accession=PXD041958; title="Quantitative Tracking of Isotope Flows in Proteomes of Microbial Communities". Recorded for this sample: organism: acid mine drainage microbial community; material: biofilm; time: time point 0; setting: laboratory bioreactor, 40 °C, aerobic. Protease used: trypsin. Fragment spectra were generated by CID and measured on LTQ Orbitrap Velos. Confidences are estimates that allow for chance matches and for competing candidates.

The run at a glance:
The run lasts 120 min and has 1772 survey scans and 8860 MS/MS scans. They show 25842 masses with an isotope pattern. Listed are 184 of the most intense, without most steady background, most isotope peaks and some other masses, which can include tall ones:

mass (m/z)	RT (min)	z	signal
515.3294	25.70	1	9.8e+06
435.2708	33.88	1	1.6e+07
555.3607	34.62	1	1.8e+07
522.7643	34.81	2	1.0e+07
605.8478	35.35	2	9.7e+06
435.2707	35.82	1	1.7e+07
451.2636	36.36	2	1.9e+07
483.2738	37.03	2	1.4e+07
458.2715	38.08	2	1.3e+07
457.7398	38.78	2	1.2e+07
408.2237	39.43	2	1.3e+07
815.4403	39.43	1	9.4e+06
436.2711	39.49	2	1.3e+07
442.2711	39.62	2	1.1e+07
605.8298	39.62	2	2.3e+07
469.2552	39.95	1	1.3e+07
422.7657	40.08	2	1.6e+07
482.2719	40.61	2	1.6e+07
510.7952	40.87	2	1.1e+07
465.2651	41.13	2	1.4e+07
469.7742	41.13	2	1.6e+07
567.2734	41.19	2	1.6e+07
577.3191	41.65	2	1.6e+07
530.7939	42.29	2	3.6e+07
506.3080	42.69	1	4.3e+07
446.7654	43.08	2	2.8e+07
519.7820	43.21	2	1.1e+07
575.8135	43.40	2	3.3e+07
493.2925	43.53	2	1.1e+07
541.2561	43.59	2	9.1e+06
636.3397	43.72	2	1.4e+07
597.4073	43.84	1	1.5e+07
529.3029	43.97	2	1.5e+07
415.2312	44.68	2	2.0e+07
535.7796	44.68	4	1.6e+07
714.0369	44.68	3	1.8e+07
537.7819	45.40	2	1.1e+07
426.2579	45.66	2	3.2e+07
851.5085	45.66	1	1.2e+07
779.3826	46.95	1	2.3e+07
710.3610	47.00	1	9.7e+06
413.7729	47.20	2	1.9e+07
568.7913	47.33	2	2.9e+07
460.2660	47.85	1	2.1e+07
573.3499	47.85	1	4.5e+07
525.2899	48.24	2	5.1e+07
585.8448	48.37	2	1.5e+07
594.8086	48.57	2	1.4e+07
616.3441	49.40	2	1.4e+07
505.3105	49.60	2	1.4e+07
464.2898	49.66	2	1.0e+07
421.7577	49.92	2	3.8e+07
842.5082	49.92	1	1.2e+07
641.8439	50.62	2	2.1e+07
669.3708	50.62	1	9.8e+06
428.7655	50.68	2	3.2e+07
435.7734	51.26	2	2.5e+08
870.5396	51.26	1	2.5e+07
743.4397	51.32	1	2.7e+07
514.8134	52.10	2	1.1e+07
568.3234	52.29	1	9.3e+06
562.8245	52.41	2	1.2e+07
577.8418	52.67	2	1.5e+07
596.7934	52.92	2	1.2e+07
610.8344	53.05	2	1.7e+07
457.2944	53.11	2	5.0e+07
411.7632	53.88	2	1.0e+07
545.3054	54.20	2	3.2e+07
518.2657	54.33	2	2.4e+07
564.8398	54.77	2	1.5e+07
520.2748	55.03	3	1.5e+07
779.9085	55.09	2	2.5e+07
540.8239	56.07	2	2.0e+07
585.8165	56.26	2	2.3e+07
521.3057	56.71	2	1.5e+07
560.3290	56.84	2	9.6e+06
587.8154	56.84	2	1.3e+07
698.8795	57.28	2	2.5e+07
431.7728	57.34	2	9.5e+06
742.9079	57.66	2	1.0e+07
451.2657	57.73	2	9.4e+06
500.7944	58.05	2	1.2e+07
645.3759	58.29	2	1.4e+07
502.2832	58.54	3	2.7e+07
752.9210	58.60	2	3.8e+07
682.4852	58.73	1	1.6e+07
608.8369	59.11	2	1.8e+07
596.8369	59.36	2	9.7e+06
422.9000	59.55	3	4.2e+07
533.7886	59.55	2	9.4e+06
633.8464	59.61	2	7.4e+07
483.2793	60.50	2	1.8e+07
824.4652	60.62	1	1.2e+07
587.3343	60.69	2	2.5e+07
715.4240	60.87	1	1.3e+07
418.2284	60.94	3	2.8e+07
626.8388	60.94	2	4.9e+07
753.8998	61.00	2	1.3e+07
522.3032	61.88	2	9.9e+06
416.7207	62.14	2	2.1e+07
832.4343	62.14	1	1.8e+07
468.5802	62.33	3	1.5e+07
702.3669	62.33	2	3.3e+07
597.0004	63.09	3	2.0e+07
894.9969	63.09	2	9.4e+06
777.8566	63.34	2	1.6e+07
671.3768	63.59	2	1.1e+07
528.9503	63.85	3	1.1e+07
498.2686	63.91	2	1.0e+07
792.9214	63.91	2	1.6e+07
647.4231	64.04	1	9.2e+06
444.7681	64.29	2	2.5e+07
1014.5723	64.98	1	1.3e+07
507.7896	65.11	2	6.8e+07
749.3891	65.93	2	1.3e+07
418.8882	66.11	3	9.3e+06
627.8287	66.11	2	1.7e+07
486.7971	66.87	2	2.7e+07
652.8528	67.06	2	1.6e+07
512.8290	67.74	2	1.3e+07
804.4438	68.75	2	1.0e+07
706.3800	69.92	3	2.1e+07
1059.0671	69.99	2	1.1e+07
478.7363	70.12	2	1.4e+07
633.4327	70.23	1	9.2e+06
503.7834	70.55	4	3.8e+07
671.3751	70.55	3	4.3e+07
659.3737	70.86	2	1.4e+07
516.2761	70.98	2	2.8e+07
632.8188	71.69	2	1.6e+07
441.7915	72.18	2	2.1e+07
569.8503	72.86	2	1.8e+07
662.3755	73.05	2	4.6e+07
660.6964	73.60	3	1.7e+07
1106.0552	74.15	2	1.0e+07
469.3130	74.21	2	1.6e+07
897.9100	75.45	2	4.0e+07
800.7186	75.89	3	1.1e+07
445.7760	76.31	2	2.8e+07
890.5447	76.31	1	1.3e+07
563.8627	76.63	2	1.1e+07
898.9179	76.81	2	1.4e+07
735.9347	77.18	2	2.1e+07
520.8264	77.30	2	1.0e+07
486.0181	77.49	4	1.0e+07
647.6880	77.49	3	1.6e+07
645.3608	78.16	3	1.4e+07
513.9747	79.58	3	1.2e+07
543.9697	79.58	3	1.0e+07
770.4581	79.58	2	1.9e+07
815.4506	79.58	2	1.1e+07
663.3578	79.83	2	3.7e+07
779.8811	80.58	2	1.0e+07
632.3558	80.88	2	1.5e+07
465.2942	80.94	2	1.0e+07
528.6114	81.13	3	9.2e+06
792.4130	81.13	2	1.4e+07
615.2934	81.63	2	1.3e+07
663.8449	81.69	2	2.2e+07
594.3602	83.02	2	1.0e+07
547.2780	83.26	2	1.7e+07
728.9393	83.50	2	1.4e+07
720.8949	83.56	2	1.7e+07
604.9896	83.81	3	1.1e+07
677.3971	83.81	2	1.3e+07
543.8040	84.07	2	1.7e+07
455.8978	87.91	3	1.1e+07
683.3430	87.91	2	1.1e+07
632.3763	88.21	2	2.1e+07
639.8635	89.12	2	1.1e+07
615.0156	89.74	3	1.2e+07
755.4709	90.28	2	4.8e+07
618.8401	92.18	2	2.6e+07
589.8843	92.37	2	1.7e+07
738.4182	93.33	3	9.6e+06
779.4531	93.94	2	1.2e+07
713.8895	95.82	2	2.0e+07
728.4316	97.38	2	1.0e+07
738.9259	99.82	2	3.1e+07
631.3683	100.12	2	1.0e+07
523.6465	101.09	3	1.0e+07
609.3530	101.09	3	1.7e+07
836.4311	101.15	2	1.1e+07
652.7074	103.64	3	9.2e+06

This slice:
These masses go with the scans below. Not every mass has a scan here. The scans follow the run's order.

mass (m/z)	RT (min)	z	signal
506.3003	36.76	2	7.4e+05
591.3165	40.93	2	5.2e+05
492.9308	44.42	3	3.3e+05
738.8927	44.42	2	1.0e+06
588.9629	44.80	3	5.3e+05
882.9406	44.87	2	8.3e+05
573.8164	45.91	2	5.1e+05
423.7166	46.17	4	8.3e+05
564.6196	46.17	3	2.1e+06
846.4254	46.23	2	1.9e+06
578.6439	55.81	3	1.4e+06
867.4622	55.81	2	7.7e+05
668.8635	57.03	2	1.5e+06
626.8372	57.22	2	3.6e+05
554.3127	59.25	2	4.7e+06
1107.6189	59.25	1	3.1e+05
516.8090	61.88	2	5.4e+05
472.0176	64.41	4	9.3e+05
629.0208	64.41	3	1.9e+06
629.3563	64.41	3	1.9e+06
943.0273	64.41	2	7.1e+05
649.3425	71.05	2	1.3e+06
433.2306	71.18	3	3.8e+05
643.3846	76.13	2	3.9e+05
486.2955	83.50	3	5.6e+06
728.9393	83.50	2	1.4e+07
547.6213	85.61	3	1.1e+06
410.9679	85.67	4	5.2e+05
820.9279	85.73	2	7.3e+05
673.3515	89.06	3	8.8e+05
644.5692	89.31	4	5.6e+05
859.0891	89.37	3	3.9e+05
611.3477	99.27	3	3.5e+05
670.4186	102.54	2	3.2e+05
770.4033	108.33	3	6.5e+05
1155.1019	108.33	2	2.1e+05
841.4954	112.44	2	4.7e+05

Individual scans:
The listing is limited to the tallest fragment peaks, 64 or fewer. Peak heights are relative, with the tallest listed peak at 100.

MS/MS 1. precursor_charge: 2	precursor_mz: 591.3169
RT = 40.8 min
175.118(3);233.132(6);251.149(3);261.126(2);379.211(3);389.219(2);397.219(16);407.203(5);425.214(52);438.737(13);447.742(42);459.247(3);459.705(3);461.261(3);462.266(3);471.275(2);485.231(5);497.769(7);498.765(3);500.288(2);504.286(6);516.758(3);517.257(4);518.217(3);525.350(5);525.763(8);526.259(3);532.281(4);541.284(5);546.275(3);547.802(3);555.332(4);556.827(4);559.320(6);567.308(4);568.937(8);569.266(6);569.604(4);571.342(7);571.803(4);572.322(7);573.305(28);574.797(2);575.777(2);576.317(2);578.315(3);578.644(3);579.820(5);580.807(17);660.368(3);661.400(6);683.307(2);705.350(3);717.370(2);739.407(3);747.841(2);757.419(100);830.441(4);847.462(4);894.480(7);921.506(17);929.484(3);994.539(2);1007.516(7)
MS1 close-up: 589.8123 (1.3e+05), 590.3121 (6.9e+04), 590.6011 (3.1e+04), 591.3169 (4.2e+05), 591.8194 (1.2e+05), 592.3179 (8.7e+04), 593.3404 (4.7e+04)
Peptide: SSIHPTAVVDR (secure, 99%)
What each peak is: y7 at 757.419, b4 at 425.214, y8^2+ at 447.742, b8^2+ at 397.219, y8-H2O^2+ at 438.737, y8 at 894.480, b10 at 1007.516, y9^2+ at 504.286, y5 at 559.320, b4-H2O at 407.203, y1 at 175.118, y7-H2O at 739.407, y6 at 660.368, y7^2+ at 379.211, int(IH) at 251.149, y10^2+ at 547.802, y3 at 389.219

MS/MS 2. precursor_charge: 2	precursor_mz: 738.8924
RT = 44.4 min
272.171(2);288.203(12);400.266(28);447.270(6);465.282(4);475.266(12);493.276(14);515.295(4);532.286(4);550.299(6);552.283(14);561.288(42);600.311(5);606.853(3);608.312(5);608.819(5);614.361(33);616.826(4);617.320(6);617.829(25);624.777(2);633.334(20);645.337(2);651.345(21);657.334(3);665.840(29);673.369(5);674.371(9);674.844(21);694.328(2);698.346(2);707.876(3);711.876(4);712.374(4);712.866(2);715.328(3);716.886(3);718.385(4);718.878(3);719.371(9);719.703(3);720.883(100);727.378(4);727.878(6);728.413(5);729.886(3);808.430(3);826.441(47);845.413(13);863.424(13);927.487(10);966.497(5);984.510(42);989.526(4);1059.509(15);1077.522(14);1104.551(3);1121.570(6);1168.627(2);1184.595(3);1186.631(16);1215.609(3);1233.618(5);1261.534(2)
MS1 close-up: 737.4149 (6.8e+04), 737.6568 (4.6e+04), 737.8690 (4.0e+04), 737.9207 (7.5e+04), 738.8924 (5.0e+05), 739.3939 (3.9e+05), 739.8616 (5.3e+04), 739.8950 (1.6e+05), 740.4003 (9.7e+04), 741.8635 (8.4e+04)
Peptide: Q[Deamidated]ILHGTPDVDRPK (secure, 99%)
What each peak is: y7 at 826.441, y10^2+ at 561.288, y9 at 984.510, y5 at 614.361, b12^2+ at 665.840, y3 at 400.266, y11^2+ at 617.829, b6 at 651.345, b6-H2O at 633.334, b10-H2O at 1059.509, b4 at 493.276, b10 at 1077.522, y10-H2O^2+ at 552.283, b8-H2O at 845.413, b8 at 863.424, b4-H2O at 475.266, y8 at 927.487, y12^2+ at 674.371, b11^2+ at 617.320, b5 at 550.299, y10 at 1121.570, y11-H2O^2+ at 608.819, y9-H2O at 966.497, b11-H2O^2+ at 608.312, b11 at 1233.618, y4 at 515.295, b5-H2O at 532.286, a4 at 465.282, b12-NH3^2+ at 657.334, b11-H2O at 1215.609, y10-NH3 at 1104.551, precursor-H2O^2+ at 729.886, y7-H2O at 808.430

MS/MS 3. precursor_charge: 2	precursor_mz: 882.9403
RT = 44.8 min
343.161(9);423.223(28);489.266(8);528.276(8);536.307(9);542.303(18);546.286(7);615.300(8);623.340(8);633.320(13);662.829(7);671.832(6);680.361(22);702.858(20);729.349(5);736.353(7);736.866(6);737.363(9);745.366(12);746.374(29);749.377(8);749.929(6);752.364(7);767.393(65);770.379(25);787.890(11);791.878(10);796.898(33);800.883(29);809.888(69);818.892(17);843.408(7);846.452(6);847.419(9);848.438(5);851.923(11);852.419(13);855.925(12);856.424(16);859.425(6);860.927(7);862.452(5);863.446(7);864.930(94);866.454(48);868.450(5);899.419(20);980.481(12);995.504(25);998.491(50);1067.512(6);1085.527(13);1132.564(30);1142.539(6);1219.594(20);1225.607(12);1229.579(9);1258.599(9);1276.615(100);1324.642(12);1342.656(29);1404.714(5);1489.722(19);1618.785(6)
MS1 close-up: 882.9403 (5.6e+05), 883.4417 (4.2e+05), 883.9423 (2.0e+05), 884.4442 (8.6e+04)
Peptide: ATTSKGSHQ[Deamidated]VSGSIFQ[Deamidated]K (secure, 99%)
What each peak is: y12 at 1276.615, b16^2+ at 809.888, y7 at 767.393, b10 at 998.491, y8 at 866.454, y15^2+ at 796.898, y10 at 1132.564, b14 at 1342.656, b16-H2O^2+ at 800.883, y14^2+ at 746.374, y3 at 423.223, y9 at 995.504, b8 at 770.379, y6 at 680.361, y11 at 1219.594, y13^2+ at 702.858, b9 at 899.419, b15 at 1489.722, b11 at 1085.527, b7 at 633.320, b15^2+ at 745.366, b14-H2O at 1324.642, b10-H2O at 980.481, y15-H2O^2+ at 787.890, b13 at 1229.579, y12-H2O at 1258.599, y4 at 536.307, y16^2+ at 847.419, b4-H2O at 343.161, y14-H2O^2+ at 737.363, b5 at 489.266, y7-H2O at 749.377, b6-H2O at 528.276, y5 at 623.340, b14-H2O^2+ at 662.829, b6 at 546.286, b8-H2O at 752.364, b14^2+ at 671.832, b11-H2O at 1067.512, b12 at 1142.539, y13 at 1404.714

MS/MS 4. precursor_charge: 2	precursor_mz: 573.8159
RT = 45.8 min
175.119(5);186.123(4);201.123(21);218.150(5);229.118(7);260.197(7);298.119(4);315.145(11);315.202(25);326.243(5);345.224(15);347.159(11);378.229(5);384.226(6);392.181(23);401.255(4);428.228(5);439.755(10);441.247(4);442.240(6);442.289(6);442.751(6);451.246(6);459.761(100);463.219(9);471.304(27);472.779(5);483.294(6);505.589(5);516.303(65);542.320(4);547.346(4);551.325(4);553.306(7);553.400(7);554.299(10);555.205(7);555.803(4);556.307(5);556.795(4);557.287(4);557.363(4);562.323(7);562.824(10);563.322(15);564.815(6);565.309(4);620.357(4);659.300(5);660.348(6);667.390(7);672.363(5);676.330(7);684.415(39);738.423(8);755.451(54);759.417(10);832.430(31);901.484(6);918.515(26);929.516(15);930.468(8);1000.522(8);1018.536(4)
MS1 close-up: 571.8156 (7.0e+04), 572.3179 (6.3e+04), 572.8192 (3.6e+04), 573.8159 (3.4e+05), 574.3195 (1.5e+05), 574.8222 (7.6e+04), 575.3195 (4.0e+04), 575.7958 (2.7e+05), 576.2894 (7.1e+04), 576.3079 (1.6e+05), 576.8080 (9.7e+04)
Peptide: DLYANVRPAK (secure, 99%)
What each peak is: y8^2+ at 459.761, y9^2+ at 516.303, y7 at 755.451, y6 at 684.415, b7 at 832.430, y4 at 471.304, y8 at 918.515, y3 at 315.202, b3 at 392.181, a2 at 201.123, b4 at 463.219, b9 at 1000.522, y7-NH3 at 738.423, b2 at 229.118, y6-NH3 at 667.390, b6 at 676.330, y8-NH3^2+ at 451.246, y8-NH3 at 901.484, precursor-H2O^2+ at 564.815, y7^2+ at 378.229, b6-NH3 at 659.300, y2 at 218.150, precursor-NH3^2+ at 565.309

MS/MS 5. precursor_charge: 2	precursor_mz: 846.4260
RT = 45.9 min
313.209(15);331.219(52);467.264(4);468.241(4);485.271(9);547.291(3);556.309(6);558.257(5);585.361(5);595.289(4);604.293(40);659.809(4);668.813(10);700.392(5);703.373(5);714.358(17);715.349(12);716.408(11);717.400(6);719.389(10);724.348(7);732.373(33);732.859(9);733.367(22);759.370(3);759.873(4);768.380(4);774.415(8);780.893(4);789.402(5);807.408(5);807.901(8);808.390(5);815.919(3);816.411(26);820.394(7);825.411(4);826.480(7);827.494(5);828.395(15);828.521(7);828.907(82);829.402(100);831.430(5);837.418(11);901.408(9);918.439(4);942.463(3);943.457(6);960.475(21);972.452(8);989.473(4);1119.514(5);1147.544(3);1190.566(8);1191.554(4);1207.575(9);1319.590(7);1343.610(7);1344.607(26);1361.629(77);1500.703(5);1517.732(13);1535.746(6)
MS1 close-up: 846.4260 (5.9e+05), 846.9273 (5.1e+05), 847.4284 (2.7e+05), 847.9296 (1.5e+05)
Peptide: NLKEAFAGESQAN[Deamidated]RR (secure, 99%)
What each peak is: b13 at 1361.629, y2 at 331.219, y11^2+ at 604.293, y6 at 732.373, b13-NH3 at 1344.607, b9 at 960.475, y6-H2O at 714.358, y2-H2O at 313.209, b14 at 1517.732, y6-NH3 at 715.349, precursor-H2O^2+ at 837.418, y12^2+ at 668.813, y13^2+ at 732.859, y8-NH3 at 901.408, b4 at 485.271, y11 at 1207.575, y9-NH3 at 972.452, b7 at 774.415, y13-NH3^2+ at 724.348, y12-NH3 at 1319.590, b13-H2O at 1343.610, b5 at 556.309, b9-NH3 at 943.457, y14^2+ at 789.402, y10-NH3 at 1119.514, b14-NH3 at 1500.703, b6 at 703.373, b8 at 831.430, y9 at 989.473, y8 at 918.439, y11-H2O^2+ at 595.289, b4-H2O at 467.264, b4-NH3 at 468.241, y14-NH3^2+ at 780.893, y12-H2O^2+ at 659.809, b14^2+ iso1 at 759.873, b14^2+ at 759.370, b9-H2O at 942.463

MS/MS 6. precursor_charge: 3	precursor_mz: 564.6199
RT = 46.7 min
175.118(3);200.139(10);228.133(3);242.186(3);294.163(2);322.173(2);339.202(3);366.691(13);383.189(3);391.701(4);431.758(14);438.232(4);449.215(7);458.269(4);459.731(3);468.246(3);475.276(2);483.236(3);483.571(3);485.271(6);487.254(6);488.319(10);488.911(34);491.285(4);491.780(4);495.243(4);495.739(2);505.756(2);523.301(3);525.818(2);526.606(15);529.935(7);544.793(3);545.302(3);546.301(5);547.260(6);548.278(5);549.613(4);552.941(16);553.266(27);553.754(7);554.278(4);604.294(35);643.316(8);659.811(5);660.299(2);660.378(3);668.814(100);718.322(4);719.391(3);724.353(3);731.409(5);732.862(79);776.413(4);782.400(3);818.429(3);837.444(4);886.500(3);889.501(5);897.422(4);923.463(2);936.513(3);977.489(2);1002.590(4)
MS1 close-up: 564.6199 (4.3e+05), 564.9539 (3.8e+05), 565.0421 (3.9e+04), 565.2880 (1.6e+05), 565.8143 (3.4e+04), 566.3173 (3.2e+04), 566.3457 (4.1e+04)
Same neutral mass as scan 5, in a different charge state. A modification may sit on another residue here, which would move the fragments between the two sites. Recurring here: that scan's b4, y11^2+, y12^2+ and y13^2+.
Peptide: NLKEAFAGESQ[Deamidated]ANRR (favoured, 65%); else NLKEAFAGESQAN[Deamidated]RR (outside chance, 30%)
Positional isomers that this scan does not fully resolve.
What each peak is (top candidate): y12^2+ at 668.814, y13^2+ at 732.862, y11^2+ at 604.294, y13^3+ at 488.911, y14^3+ at 526.606, y6^2+ at 366.691, a2 at 200.139, b4 at 485.271, y12-H2O^2+ at 659.811, y9^2+ at 495.243, b3-NH3 at 339.202, b2 at 228.133, y1 at 175.118, y13-NH3^2+ at 724.353, b4-NH3 at 468.246, int(LK) at 242.186, y12-NH3^2+ at 660.299

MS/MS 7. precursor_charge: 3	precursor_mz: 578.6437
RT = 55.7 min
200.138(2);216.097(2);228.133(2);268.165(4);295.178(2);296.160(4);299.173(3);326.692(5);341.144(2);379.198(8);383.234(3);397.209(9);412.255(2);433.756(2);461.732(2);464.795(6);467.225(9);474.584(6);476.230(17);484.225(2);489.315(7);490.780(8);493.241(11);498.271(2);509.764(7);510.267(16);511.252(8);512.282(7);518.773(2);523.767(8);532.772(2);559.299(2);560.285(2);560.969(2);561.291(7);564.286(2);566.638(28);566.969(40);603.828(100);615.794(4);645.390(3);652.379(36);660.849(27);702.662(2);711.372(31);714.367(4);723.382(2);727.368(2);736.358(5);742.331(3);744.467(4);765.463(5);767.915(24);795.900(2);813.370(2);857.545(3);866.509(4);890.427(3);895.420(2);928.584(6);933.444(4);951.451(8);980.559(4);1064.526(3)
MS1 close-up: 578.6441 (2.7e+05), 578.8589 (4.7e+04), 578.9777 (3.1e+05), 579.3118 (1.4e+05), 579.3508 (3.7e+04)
Peptide: QAITNPENTIYSVKR (secure, 99%)
What each peak is: y10^2+ at 603.828, y5 at 652.379, y12^2+ at 711.372, y11^2+ at 660.849, y13^2+ at 767.915, b5-H2O at 510.267, b4-NH3 at 397.209, b5-NH3 at 511.252, y8^2+ at 490.780, b9-H2O at 951.451, y13^3+ at 512.282, y4 at 489.315, y12^3+ at 474.584, y5^2+ at 326.692, b7-H2O at 736.358, y6 at 765.463, b3-NH3 at 296.160, y8 at 980.559, y7 at 866.509, y6^2+ at 383.234, y7^2+ at 433.756, b3-H2O at 295.178, int(TN) at 216.097, int(NPE) at 341.144

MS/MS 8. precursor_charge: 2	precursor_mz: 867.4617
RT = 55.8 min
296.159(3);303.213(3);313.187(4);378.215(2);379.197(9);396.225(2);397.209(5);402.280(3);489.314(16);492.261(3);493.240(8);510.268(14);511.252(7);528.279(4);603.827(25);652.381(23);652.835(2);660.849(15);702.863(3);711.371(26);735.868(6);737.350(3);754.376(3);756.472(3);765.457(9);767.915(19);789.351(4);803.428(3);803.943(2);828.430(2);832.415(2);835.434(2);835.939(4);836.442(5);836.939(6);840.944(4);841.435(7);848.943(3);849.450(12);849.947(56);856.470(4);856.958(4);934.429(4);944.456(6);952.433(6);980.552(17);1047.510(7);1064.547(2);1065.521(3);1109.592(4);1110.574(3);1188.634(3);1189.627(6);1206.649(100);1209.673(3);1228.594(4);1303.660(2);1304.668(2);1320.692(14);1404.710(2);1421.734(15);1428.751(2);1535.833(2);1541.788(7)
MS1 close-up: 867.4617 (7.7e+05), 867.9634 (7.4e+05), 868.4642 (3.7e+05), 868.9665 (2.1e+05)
Same neutral mass as scan 7, in a different charge state and at about the same time. Recurring here: that scan's y4, y5, y6, y8, y10^2+, y11^2+, y12^2+ and y13^2+.
Peptide: QAITNPENTIYSVKR (secure, 99%)
What each peak is: y10 at 1206.649, y12^2+ at 711.371, y10^2+ at 603.827, y5 at 652.381, y13^2+ at 767.915, y8 at 980.552, y4 at 489.314, y12 at 1421.734, y11^2+ at 660.849, b5-H2O at 510.268, y11 at 1320.692, y6 at 765.457, b14-H2O at 1541.788, b5-NH3 at 511.252, y10-NH3 at 1189.627, b9-NH3 at 952.433, b4-NH3 at 397.209, b3 at 313.187, b5 at 528.279, y9 at 1109.592, b11-NH3 at 1228.594, y10-H2O at 1188.634, b3-NH3 at 296.159, y14^2+ at 803.428, y2 at 303.213, y3 at 402.280, y12-NH3^2+ at 702.863, b7 at 754.376, b10-NH3 at 1065.521, b7-NH3 at 737.350, b10-H2O at 1064.547, y11-NH3 iso1 at 1304.668, b4-H2O at 396.225, y11-NH3 at 1303.660, y12-NH3 at 1404.710

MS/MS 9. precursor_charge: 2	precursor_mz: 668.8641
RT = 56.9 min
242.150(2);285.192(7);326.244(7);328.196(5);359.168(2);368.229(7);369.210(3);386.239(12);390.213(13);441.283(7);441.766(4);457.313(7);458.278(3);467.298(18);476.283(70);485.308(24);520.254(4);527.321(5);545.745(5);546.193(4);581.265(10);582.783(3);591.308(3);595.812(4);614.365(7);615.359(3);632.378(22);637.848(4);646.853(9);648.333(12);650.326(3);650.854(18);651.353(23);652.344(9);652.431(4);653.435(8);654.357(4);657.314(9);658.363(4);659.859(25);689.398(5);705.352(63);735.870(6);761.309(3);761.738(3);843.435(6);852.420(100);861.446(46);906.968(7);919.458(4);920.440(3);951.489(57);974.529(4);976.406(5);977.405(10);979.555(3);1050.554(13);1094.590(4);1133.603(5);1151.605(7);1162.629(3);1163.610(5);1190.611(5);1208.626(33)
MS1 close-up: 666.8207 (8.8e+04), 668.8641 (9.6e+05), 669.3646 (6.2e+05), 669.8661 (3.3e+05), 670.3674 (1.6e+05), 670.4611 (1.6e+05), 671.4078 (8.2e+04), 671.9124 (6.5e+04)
Peptide: KGTVVFGGDLTSR (secure, 99%)
What each peak is: y8 at 852.420, y4 at 476.283, y7 at 705.352, y9 at 951.489, b9 at 861.446, y12 at 1208.626, precursor-H2O^2+ at 659.859, b5 at 485.308, b6 at 632.378, b5-H2O at 467.298, y10 at 1050.554, y6 at 648.333, b4 at 386.239, y11 at 1151.605, b4-H2O at 368.229, b6-H2O at 614.365, a5 at 457.313, b9-H2O at 843.435, y11-H2O at 1133.603, b7 at 689.398, y12-H2O at 1190.611, y12-H2O^2+ at 595.812, b10 at 974.529, y5 at 591.308, b4-NH3 at 369.210

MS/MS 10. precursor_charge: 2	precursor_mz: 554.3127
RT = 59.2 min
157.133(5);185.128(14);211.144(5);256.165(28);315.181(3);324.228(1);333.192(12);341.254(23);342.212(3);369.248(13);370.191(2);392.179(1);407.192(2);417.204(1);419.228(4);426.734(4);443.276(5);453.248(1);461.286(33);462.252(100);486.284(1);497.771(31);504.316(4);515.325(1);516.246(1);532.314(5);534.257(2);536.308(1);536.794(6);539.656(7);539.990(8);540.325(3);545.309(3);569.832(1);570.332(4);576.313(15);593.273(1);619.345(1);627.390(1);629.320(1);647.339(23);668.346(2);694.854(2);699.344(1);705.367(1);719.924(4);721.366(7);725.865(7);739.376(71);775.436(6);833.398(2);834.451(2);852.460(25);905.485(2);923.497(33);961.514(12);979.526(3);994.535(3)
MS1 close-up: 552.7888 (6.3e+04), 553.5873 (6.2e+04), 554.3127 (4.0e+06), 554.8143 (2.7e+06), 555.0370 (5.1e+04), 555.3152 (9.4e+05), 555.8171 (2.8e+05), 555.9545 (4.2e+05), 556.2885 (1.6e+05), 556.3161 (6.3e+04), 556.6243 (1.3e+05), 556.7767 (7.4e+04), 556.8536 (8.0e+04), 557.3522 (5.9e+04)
Peptide: LAAIYDKWK (secure, 99%)
What each peak is: y7^2+ at 462.252, y5 at 739.376, y3 at 461.286, y7 at 923.497, y8^2+ at 497.771, b3 at 256.165, y6 at 852.460, a4 at 341.254, b6 at 647.339, y4 at 576.313, b2 at 185.128, b4 at 369.248, y2 at 333.192, b8 at 961.514, y5-H2O at 721.366, b7 at 775.436, b5 at 532.314, a2 at 157.133, y3-H2O at 443.276, y6^2+ at 426.734, int(AAIY) at 419.228, a5 at 504.316, precursor-H2O^2+ at 545.309, y8 at 994.535, y2-H2O at 315.181, y7-H2O at 905.485, y6-H2O at 834.451, y5^2+ at 370.191, int(YDK) at 407.192, y7-H2O^2+ at 453.248, int(YDKW) at 593.273, int(IYD) at 392.179, a6 at 619.345

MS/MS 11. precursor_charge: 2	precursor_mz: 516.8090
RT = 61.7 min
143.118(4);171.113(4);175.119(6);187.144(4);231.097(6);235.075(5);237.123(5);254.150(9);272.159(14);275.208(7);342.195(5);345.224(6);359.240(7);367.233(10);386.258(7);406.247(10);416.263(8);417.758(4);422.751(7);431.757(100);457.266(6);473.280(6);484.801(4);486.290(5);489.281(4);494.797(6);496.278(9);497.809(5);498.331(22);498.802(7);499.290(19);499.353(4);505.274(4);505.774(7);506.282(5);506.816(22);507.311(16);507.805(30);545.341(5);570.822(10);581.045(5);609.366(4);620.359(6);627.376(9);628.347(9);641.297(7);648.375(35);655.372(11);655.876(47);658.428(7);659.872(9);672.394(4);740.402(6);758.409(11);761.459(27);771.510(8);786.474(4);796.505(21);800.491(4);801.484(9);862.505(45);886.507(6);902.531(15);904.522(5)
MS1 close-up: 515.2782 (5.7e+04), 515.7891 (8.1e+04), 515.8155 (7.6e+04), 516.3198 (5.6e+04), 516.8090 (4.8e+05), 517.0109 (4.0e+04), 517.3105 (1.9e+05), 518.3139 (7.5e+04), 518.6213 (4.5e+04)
Peptide: GITLEIMKK (secure, 99%)
What each peak is: y7^2+ at 431.757, y7 at 862.505, y5 at 648.375, precursor-H2O^2+ at 507.805, y6 at 761.459, b3 at 272.159, b7 at 758.409, y3 at 406.247, b4-H2O at 367.233, b5-H2O at 496.278, b6 at 627.376, b3-H2O at 254.150, y2 at 275.208, y7-H2O^2+ at 422.751, b7-H2O at 740.402, b8 at 886.507, int(ITLE) at 457.266, b2 at 171.113, a2 at 143.118, b6-H2O at 609.366

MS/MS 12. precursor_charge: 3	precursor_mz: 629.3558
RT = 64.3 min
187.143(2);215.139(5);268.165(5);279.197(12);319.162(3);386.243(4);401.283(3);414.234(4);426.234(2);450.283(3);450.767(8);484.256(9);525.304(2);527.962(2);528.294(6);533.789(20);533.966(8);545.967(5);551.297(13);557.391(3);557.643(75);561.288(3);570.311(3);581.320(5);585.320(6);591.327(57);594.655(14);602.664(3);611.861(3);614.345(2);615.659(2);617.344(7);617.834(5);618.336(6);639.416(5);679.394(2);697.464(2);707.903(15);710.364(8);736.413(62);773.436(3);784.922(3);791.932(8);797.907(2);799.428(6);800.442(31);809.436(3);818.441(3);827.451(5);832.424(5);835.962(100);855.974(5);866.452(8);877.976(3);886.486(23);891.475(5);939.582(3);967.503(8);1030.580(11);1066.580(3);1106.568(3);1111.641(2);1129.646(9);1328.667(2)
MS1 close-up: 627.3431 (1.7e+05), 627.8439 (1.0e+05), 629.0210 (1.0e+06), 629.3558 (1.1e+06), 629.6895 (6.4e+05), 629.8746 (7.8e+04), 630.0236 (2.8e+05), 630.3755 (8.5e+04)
Peptide: ITAQGGLSKEEVDRLIR with an M+1 precursor (secure, 99%)
What each peak is: y15^2+ at 835.962, y15^3+ at 557.643, y13^2+ at 736.413, y16^3+ at 591.327, y14^2+ at 800.442, y16^2+ at 886.486, y12^2+ at 707.903, y4^2+ at 279.197, y7^2+ at 450.767, y14-NH3^2+ at 791.932, y14^3+ at 533.966, b15^2+ at 799.428, b16^2+ at 855.974, y15-NH3^2+ at 827.451, b2 at 215.139, b3-H2O at 268.165, y6^2+ at 386.243, b4 at 414.234, y4 at 557.391, y16-NH3^2+ at 877.976, y3 at 401.283, y11^2+ at 679.394, a2 at 187.143, b13 at 1328.667

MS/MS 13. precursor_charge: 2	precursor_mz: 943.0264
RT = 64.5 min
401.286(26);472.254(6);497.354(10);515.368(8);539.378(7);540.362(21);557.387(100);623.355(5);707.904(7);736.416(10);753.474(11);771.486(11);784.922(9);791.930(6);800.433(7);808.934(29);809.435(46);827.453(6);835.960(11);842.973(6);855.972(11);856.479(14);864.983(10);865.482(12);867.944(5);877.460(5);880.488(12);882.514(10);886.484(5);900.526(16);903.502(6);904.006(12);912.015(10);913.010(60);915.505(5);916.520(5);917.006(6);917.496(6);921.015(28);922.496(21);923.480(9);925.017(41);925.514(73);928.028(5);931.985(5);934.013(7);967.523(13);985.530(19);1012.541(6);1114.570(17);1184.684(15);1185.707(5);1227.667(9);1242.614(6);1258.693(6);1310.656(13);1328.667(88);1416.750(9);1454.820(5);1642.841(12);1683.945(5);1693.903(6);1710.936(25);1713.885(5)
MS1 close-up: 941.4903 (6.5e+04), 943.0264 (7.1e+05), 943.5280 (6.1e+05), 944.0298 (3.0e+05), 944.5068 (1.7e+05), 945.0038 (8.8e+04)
Peptide: ITAQGGLSKEEVDRLIR (secure, 99%)
What each peak is: y4 at 557.387, b13 at 1328.667, y3 at 401.286, b16 at 1710.936, y4-NH3 at 540.362, b10 at 985.530, b11 at 1114.570, y7 at 900.526, b9 at 856.479, b10-H2O at 967.523, b13-H2O at 1310.656, y6 at 771.486, b16^2+ at 855.972, y15^2+ at 835.960, y6-H2O at 753.474, y7-H2O at 882.514, y13^2+ at 736.416, y10-NH3 at 1227.667, y12^2+ at 707.904, y4-H2O at 539.378, precursor-H2O^2+ at 934.013, y14-NH3^2+ at 791.930, y8-NH3 at 1012.541, y15-NH3^2+ at 827.453, b16-NH3 at 1693.903, y16^2+ at 886.484, b7-H2O at 623.355

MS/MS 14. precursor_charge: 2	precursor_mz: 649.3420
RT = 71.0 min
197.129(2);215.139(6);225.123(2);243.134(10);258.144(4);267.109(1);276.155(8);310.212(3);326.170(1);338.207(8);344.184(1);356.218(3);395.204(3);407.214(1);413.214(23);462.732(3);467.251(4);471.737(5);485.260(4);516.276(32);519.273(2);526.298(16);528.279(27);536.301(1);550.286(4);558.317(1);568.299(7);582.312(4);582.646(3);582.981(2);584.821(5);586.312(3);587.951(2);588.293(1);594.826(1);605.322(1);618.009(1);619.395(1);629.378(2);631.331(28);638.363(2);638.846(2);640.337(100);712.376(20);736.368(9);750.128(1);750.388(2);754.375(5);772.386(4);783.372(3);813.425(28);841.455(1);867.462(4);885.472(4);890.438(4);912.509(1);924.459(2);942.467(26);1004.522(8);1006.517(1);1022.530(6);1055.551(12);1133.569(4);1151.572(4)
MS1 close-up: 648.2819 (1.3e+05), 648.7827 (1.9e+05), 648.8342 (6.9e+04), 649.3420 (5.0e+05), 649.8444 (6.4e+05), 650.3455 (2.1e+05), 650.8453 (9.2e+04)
Peptide: ELIETWIHEK (secure, 99%)
What each peak is: precursor-H2O^2+ at 640.337, y6 at 813.425, y8^2+ at 528.279, y7 at 942.467, y3 at 413.214, y5 at 712.376, y4 at 526.298, y8 at 1055.551, b2 at 243.134, y2 at 276.155, b3-H2O at 338.207, b8-H2O at 1004.522, b5-H2O at 568.299, b8 at 1022.530, a2 at 215.139, y7^2+ at 471.737, y9^2+ at 584.821, b6-H2O at 754.375, b9 at 1151.572, b7-H2O at 867.462, b4 at 485.260, b9-H2O at 1133.569, b4-H2O at 467.251, b6 at 772.386, b7 at 885.472, y2-H2O at 258.144, b5 at 586.312, b3 at 356.218, y3-H2O at 395.204, y7-H2O^2+ at 462.732, y8-H2O^2+ at 519.273, b2-H2O at 225.123, y7-H2O at 924.459, int(HE) at 267.109, a5 at 558.317, int(IET) at 344.184, int(IET-H2O) at 326.170, y6^2+ at 407.214

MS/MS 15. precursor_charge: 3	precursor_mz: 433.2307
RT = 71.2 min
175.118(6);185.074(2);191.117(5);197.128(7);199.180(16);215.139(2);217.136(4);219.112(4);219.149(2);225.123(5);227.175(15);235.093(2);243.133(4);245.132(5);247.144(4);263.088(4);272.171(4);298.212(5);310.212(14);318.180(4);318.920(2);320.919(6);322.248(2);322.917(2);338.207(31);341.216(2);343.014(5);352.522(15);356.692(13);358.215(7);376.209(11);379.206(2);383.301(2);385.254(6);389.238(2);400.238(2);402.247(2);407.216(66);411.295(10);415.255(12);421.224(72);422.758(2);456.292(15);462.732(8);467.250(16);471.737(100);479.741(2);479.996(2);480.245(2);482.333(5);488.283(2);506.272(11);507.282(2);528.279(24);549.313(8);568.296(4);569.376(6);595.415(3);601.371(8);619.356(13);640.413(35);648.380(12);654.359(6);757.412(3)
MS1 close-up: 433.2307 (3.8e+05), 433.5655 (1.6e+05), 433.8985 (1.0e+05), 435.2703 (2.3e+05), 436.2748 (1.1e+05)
Same neutral mass as scan 14, at another charge and at about the same time. Recurring here: that scan's b2, y6^2+, y7^2+ and y8^2+.
Peptide: ELIETWIHEK (probable, 90%)
What each peak is: y7^2+ at 471.737, y6^2+ at 407.216, b3-H2O at 338.207, y8^2+ at 528.279, int(LI-CO) at 199.180, b4-H2O at 467.250, int(LI) at 227.175, y8^3+ at 352.522, y5^2+ at 356.692, y7-H2O^2+ at 462.732, b2-H2O at 225.123, b5-H2O at 568.296, b2 at 243.133, a2 at 215.139

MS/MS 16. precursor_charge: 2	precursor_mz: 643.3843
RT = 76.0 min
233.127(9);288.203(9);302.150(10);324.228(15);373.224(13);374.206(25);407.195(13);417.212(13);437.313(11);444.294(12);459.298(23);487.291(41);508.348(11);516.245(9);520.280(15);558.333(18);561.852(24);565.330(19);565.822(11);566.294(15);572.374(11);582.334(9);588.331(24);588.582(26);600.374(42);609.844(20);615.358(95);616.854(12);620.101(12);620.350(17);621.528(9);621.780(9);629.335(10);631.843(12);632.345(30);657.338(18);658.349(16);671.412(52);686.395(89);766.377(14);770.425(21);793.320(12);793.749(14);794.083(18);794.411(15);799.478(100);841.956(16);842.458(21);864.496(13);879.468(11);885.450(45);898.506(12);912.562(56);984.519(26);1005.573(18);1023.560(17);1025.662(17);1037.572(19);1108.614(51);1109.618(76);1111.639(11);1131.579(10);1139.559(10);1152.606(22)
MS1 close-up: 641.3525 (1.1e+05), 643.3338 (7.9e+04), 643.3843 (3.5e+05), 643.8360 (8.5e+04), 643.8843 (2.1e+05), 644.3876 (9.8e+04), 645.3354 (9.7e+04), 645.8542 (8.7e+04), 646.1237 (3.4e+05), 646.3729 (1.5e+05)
Peptide: YPIILAGNGVIR (secure, 99%)
What each peak is: y8 at 799.478, y6 at 615.358, y7 at 686.395, y9 at 912.562, b6 at 671.412, b5 at 600.374, b4 at 487.291, b3 at 374.206, y11^2+ at 561.852, a4 at 459.298, y5 at 558.333, int(PII) at 324.228, y4 at 444.294, int(PIILA) at 508.348, int(PIIL) at 437.313, b11 at 1111.639, y2 at 288.203, a2 at 233.127

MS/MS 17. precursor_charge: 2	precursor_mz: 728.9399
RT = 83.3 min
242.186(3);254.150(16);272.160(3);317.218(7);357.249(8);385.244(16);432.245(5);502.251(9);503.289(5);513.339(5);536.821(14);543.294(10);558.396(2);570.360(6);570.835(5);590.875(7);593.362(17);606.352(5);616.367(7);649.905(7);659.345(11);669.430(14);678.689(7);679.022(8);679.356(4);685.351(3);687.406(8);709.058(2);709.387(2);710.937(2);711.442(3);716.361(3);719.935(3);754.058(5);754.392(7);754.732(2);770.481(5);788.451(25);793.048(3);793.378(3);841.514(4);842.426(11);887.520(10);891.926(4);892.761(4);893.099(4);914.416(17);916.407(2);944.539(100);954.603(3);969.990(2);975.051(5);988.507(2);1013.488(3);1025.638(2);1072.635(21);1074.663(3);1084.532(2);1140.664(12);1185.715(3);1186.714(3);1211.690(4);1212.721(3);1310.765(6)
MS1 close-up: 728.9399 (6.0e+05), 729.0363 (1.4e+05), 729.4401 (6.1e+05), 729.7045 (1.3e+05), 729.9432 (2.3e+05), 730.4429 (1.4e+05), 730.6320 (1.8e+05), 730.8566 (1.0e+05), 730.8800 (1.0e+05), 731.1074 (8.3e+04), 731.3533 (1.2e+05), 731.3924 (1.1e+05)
Peptide: ASILKGVTALADAVK (secure, 99%)
What each peak is: y10 at 944.539, y8 at 788.451, y11 at 1072.635, y12^2+ at 593.362, b3-H2O at 254.150, b4 at 385.244, b7 at 669.430, y11^2+ at 536.821, b12 at 1140.664, y9 at 887.520, y7 at 687.406, a4 at 357.249, y3 at 317.218, y13^2+ at 649.905, y6 at 616.367, b6 at 570.360, b14 at 1310.765, b12^2+ at 570.835, b5 at 513.339, b8 at 770.481, b13^2+ at 606.352, y4 at 432.245, b9 at 841.514, b13 at 1211.690, b10 at 954.603, precursor-H2O^2+ at 719.935, int(LK) at 242.186, y12 iso1 at 1186.714, b3 at 272.160, y12 at 1185.715, b11 at 1025.638

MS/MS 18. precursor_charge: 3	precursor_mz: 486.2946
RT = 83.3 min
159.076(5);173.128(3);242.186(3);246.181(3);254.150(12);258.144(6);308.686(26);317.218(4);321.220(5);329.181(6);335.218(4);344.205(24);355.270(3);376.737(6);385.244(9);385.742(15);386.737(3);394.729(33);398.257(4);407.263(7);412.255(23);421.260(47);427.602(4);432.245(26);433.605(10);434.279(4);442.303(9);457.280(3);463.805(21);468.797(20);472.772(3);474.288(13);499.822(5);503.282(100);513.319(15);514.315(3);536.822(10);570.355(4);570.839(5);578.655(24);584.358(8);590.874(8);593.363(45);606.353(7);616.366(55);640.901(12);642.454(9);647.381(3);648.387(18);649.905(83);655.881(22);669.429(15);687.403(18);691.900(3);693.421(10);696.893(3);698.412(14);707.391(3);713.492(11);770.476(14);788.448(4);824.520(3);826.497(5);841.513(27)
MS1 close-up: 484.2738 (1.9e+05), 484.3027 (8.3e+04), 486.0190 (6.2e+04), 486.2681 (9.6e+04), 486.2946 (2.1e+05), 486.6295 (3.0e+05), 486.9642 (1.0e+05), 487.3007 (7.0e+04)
The same neutral mass as scan 17, at another charge and at about the same time. Shared peaks include that scan's y3, y4, y6, y7, y8, y11^2+, y12^2+ and y13^2+.
Peptide: ASILKGVTALADAVK (secure, 99%)
What each peak is: y5 at 503.282, y13^2+ at 649.905, y6 at 616.366, b9^2+ at 421.260, y12^2+ at 593.363, y8^2+ at 394.729, b9 at 841.513, y4 at 432.245, y6^2+ at 308.686, y7^2+ at 344.205, b9-H2O^2+ at 412.255, b14^2+ at 655.881, b10-H2O^2+ at 468.797, y7 at 687.403, b7 at 669.429, b11^2+ at 513.319, b8^2+ at 385.742, b8 at 770.476, b3-H2O at 254.150, y13-H2O^2+ at 640.901, y11^2+ at 536.822, y13^3+ at 433.605, y14^2+ at 693.421, int(SILK) at 442.303, b4 at 385.244, y12-H2O^2+ at 584.358, b13^2+ at 606.353, b8-H2O^2+ at 376.737, int(GVTA) at 329.181, int(GVT) at 258.144, b2 at 159.076, b12^2+ at 570.839, y8 at 788.448, y3 at 317.218, b6 at 570.355, b7^2+ at 335.218, y10^2+ at 472.772, int(ILK) at 355.270, y2 at 246.181, int(LK) at 242.186

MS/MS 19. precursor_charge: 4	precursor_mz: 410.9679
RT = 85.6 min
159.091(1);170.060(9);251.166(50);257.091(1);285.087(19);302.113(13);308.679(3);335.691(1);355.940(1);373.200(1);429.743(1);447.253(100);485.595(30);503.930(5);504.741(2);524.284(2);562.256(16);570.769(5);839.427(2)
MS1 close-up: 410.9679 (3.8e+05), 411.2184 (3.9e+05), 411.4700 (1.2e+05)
Peptide: WDPVRELEDLGRR (secure, 99%)
What each peak is: y11^3+ at 447.253, y4^2+ at 251.166, y12^3+ at 485.595, b9-NH3^2+ at 562.256, b2 at 302.113, b9^2+ at 570.769, y5^2+ at 308.679, b8-NH3^2+ at 504.741, y6^2+ at 373.200, imm(W) at 159.091, y11^4+ at 335.691, y7^2+ at 429.743

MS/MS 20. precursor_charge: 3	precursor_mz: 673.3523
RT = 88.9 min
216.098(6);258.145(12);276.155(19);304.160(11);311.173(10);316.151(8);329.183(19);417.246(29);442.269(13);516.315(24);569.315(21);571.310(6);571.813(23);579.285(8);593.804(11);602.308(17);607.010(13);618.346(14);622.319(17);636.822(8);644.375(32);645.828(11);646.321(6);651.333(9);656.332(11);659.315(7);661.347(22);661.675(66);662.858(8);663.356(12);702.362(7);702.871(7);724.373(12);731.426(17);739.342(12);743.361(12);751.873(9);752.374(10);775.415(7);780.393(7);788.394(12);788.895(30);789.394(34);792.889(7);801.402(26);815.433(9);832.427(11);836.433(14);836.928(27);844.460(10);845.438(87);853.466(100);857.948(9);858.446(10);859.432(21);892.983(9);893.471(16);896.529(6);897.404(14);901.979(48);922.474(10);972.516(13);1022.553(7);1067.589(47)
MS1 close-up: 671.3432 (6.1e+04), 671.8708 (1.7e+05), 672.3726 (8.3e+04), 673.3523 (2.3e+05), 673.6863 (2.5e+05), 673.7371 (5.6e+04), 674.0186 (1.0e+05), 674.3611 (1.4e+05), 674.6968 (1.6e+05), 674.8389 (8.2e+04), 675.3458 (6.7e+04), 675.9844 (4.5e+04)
Peptide: NTIIELMKENGMQVIER (secure, 99%)
What each peak is: y14^2+ at 845.438, y15^2+ at 901.979, y13^2+ iso1 at 789.394, y5 at 644.375, y13^2+ at 788.895, y3 at 417.246, y14-NH3^2+ at 836.928, b14^2+ at 801.402, y4 at 516.315, b3 at 329.183, b11^2+ at 622.319, y10^2+ at 602.308, y15-NH3^2+ at 893.471, y14-H2O^2+ at 836.433, b4 at 442.269, b13-NH3^2+ at 743.361, int(KE) at 258.145, y12^2+ at 724.373, b10^2+ at 593.804, y2 at 304.160, y7 at 832.427, b3-H2O at 311.173, b15^2+ iso1 at 858.446, b16^2+ at 922.474, b13^2+ iso1 at 752.374, b13^2+ at 751.873, y15-H2O^2+ at 892.983, b15^2+ at 857.948, b7 at 815.433, b14-NH3^2+ at 792.889, y11-NH3^2+ at 659.315, y6 at 775.415, b2 at 216.098, b5 at 571.310

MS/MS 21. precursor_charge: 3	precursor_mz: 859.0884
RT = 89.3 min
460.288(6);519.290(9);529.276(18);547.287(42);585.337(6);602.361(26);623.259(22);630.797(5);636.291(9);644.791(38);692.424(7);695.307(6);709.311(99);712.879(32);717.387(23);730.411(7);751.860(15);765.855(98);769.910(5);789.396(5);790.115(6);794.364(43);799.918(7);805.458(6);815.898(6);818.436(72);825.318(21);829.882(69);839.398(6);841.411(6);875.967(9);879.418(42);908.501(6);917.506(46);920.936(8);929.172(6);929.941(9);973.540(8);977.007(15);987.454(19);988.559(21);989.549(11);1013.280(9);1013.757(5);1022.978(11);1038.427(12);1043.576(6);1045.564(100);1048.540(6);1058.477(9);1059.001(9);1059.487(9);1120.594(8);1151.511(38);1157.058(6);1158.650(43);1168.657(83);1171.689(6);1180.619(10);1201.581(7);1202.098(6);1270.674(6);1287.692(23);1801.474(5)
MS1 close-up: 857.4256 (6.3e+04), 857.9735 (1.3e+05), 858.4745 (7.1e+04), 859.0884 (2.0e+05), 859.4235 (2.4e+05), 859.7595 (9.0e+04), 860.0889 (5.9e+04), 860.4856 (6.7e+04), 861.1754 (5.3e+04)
Peptide: FRCTDSDNVLHELGAVTDAATLAR (secure, 99%)
What each peak is: y11 at 1045.564, b12^2+ at 709.311, b13^2+ at 765.855, y8 at 818.436, b15^2+ at 829.882, y9 at 917.506, y12 at 1158.650, b14^2+ at 794.364, b16^2+ at 879.418, b11^2+ at 644.791, b10 at 1151.511, y14^2+ at 712.879, y6 at 602.361, y7 at 717.387, y13 at 1287.692, b5 at 623.259, b7 at 825.318, b18^2+ at 987.454, y19^2+ at 977.007, b9 at 1038.427, b19^2+ at 1022.978, b17^2+ at 929.941, y17^2+ at 875.967, b17-H2O^2+ at 920.936, y6-NH3 at 585.337, y13-NH3 at 1270.674, y4 at 460.288

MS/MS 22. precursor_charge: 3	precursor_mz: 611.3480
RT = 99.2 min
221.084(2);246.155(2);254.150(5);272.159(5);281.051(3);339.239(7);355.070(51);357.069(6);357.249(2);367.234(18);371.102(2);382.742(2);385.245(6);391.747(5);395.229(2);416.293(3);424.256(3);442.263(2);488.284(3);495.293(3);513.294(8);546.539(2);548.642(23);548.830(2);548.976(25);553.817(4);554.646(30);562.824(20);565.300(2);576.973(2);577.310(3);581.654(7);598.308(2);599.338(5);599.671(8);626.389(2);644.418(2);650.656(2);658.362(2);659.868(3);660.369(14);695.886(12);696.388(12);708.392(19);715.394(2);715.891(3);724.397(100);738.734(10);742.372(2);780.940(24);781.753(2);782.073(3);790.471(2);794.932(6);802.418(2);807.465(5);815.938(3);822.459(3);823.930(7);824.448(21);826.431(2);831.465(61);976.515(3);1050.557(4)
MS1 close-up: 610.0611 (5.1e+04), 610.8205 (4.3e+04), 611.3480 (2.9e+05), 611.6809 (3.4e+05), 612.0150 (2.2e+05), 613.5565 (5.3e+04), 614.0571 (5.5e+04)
Peptide: unidentified

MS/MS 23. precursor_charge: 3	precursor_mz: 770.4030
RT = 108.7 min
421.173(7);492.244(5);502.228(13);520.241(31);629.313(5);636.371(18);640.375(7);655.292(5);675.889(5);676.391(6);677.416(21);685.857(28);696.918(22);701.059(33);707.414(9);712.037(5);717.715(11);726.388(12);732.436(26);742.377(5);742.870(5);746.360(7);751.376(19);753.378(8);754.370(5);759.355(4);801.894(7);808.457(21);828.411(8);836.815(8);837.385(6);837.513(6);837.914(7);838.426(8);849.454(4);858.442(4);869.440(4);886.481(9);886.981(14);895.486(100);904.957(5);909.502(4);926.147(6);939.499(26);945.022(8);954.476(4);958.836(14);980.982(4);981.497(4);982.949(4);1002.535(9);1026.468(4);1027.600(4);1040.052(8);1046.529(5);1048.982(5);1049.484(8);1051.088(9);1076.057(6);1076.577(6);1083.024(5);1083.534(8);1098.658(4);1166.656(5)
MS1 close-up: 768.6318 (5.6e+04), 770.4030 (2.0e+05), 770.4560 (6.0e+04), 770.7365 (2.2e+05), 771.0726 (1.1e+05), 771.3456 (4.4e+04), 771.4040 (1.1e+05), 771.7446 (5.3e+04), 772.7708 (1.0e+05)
Peptide: ASFDVPQIRENLMTAFSAIAK (secure, 99%)
What each peak is: y16^2+ at 895.486, b5 at 520.241, b12^2+ at 685.857, y9 at 939.499, y8 at 808.457, b13^2+ at 751.376, y6 at 636.371, y16-NH3^2+ at 886.981, b5-H2O at 502.228, y13^2+ at 726.388, y19^3+ at 717.715, y18^2+ at 1002.535, y7 at 707.414, y16-H2O^2+ at 886.481, b15-H2O^2+ at 828.411, y17^2+ at 945.022, b4 at 421.173, b14^2+ at 801.894, y19^2+ at 1076.057, b11^2+ at 629.313, b13-NH3^2+ at 742.870, b13-H2O^2+ at 742.377, a5 at 492.244, b19^2+ at 1046.529, b18-H2O^2+ at 980.982, b17^2+ at 954.476, b8 at 858.442

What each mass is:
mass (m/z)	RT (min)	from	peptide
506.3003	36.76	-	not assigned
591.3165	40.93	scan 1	SSIHPTAVVDR
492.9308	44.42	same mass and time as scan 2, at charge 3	Q[Deamidated]ILHGTPDVDRPK
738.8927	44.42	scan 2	Q[Deamidated]ILHGTPDVDRPK
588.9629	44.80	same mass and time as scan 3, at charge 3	ATTSKGSHQ[Deamidated]VSGSIFQ[Deamidated]K
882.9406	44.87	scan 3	ATTSKGSHQ[Deamidated]VSGSIFQ[Deamidated]K
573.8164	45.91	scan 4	DLYANVRPAK
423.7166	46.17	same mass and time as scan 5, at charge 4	NLKEAFAGESQAN[Deamidated]RR
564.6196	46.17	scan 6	NLKEAFAGESQ[Deamidated]ANRR (site uncertain)
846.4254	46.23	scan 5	NLKEAFAGESQAN[Deamidated]RR
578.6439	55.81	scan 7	QAITNPENTIYSVKR
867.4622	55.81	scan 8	QAITNPENTIYSVKR
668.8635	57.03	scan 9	KGTVVFGGDLTSR
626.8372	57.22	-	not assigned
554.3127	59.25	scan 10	LAAIYDKWK
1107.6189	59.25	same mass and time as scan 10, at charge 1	LAAIYDKWK
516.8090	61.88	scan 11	GITLEIMKK
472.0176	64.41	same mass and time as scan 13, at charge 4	ITAQGGLSKEEVDRLIR
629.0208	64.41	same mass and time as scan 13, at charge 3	ITAQGGLSKEEVDRLIR
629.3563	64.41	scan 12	ITAQGGLSKEEVDRLIR with an M+1 precursor
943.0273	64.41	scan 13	ITAQGGLSKEEVDRLIR
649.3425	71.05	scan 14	ELIETWIHEK
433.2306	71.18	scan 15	ELIETWIHEK
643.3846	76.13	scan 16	YPIILAGNGVIR
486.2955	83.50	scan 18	ASILKGVTALADAVK
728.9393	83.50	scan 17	ASILKGVTALADAVK
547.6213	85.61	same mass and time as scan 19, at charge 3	WDPVRELEDLGRR
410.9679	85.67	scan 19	WDPVRELEDLGRR
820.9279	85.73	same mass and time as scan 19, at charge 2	WDPVRELEDLGRR
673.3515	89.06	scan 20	NTIIELMKENGMQVIER
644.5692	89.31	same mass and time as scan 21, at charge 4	FRCTDSDNVLHELGAVTDAATLAR
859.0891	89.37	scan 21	FRCTDSDNVLHELGAVTDAATLAR
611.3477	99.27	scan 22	not assigned
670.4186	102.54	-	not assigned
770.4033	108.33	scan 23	ASFDVPQIRENLMTAFSAIAK
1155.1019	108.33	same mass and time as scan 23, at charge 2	ASFDVPQIRENLMTAFSAIAK
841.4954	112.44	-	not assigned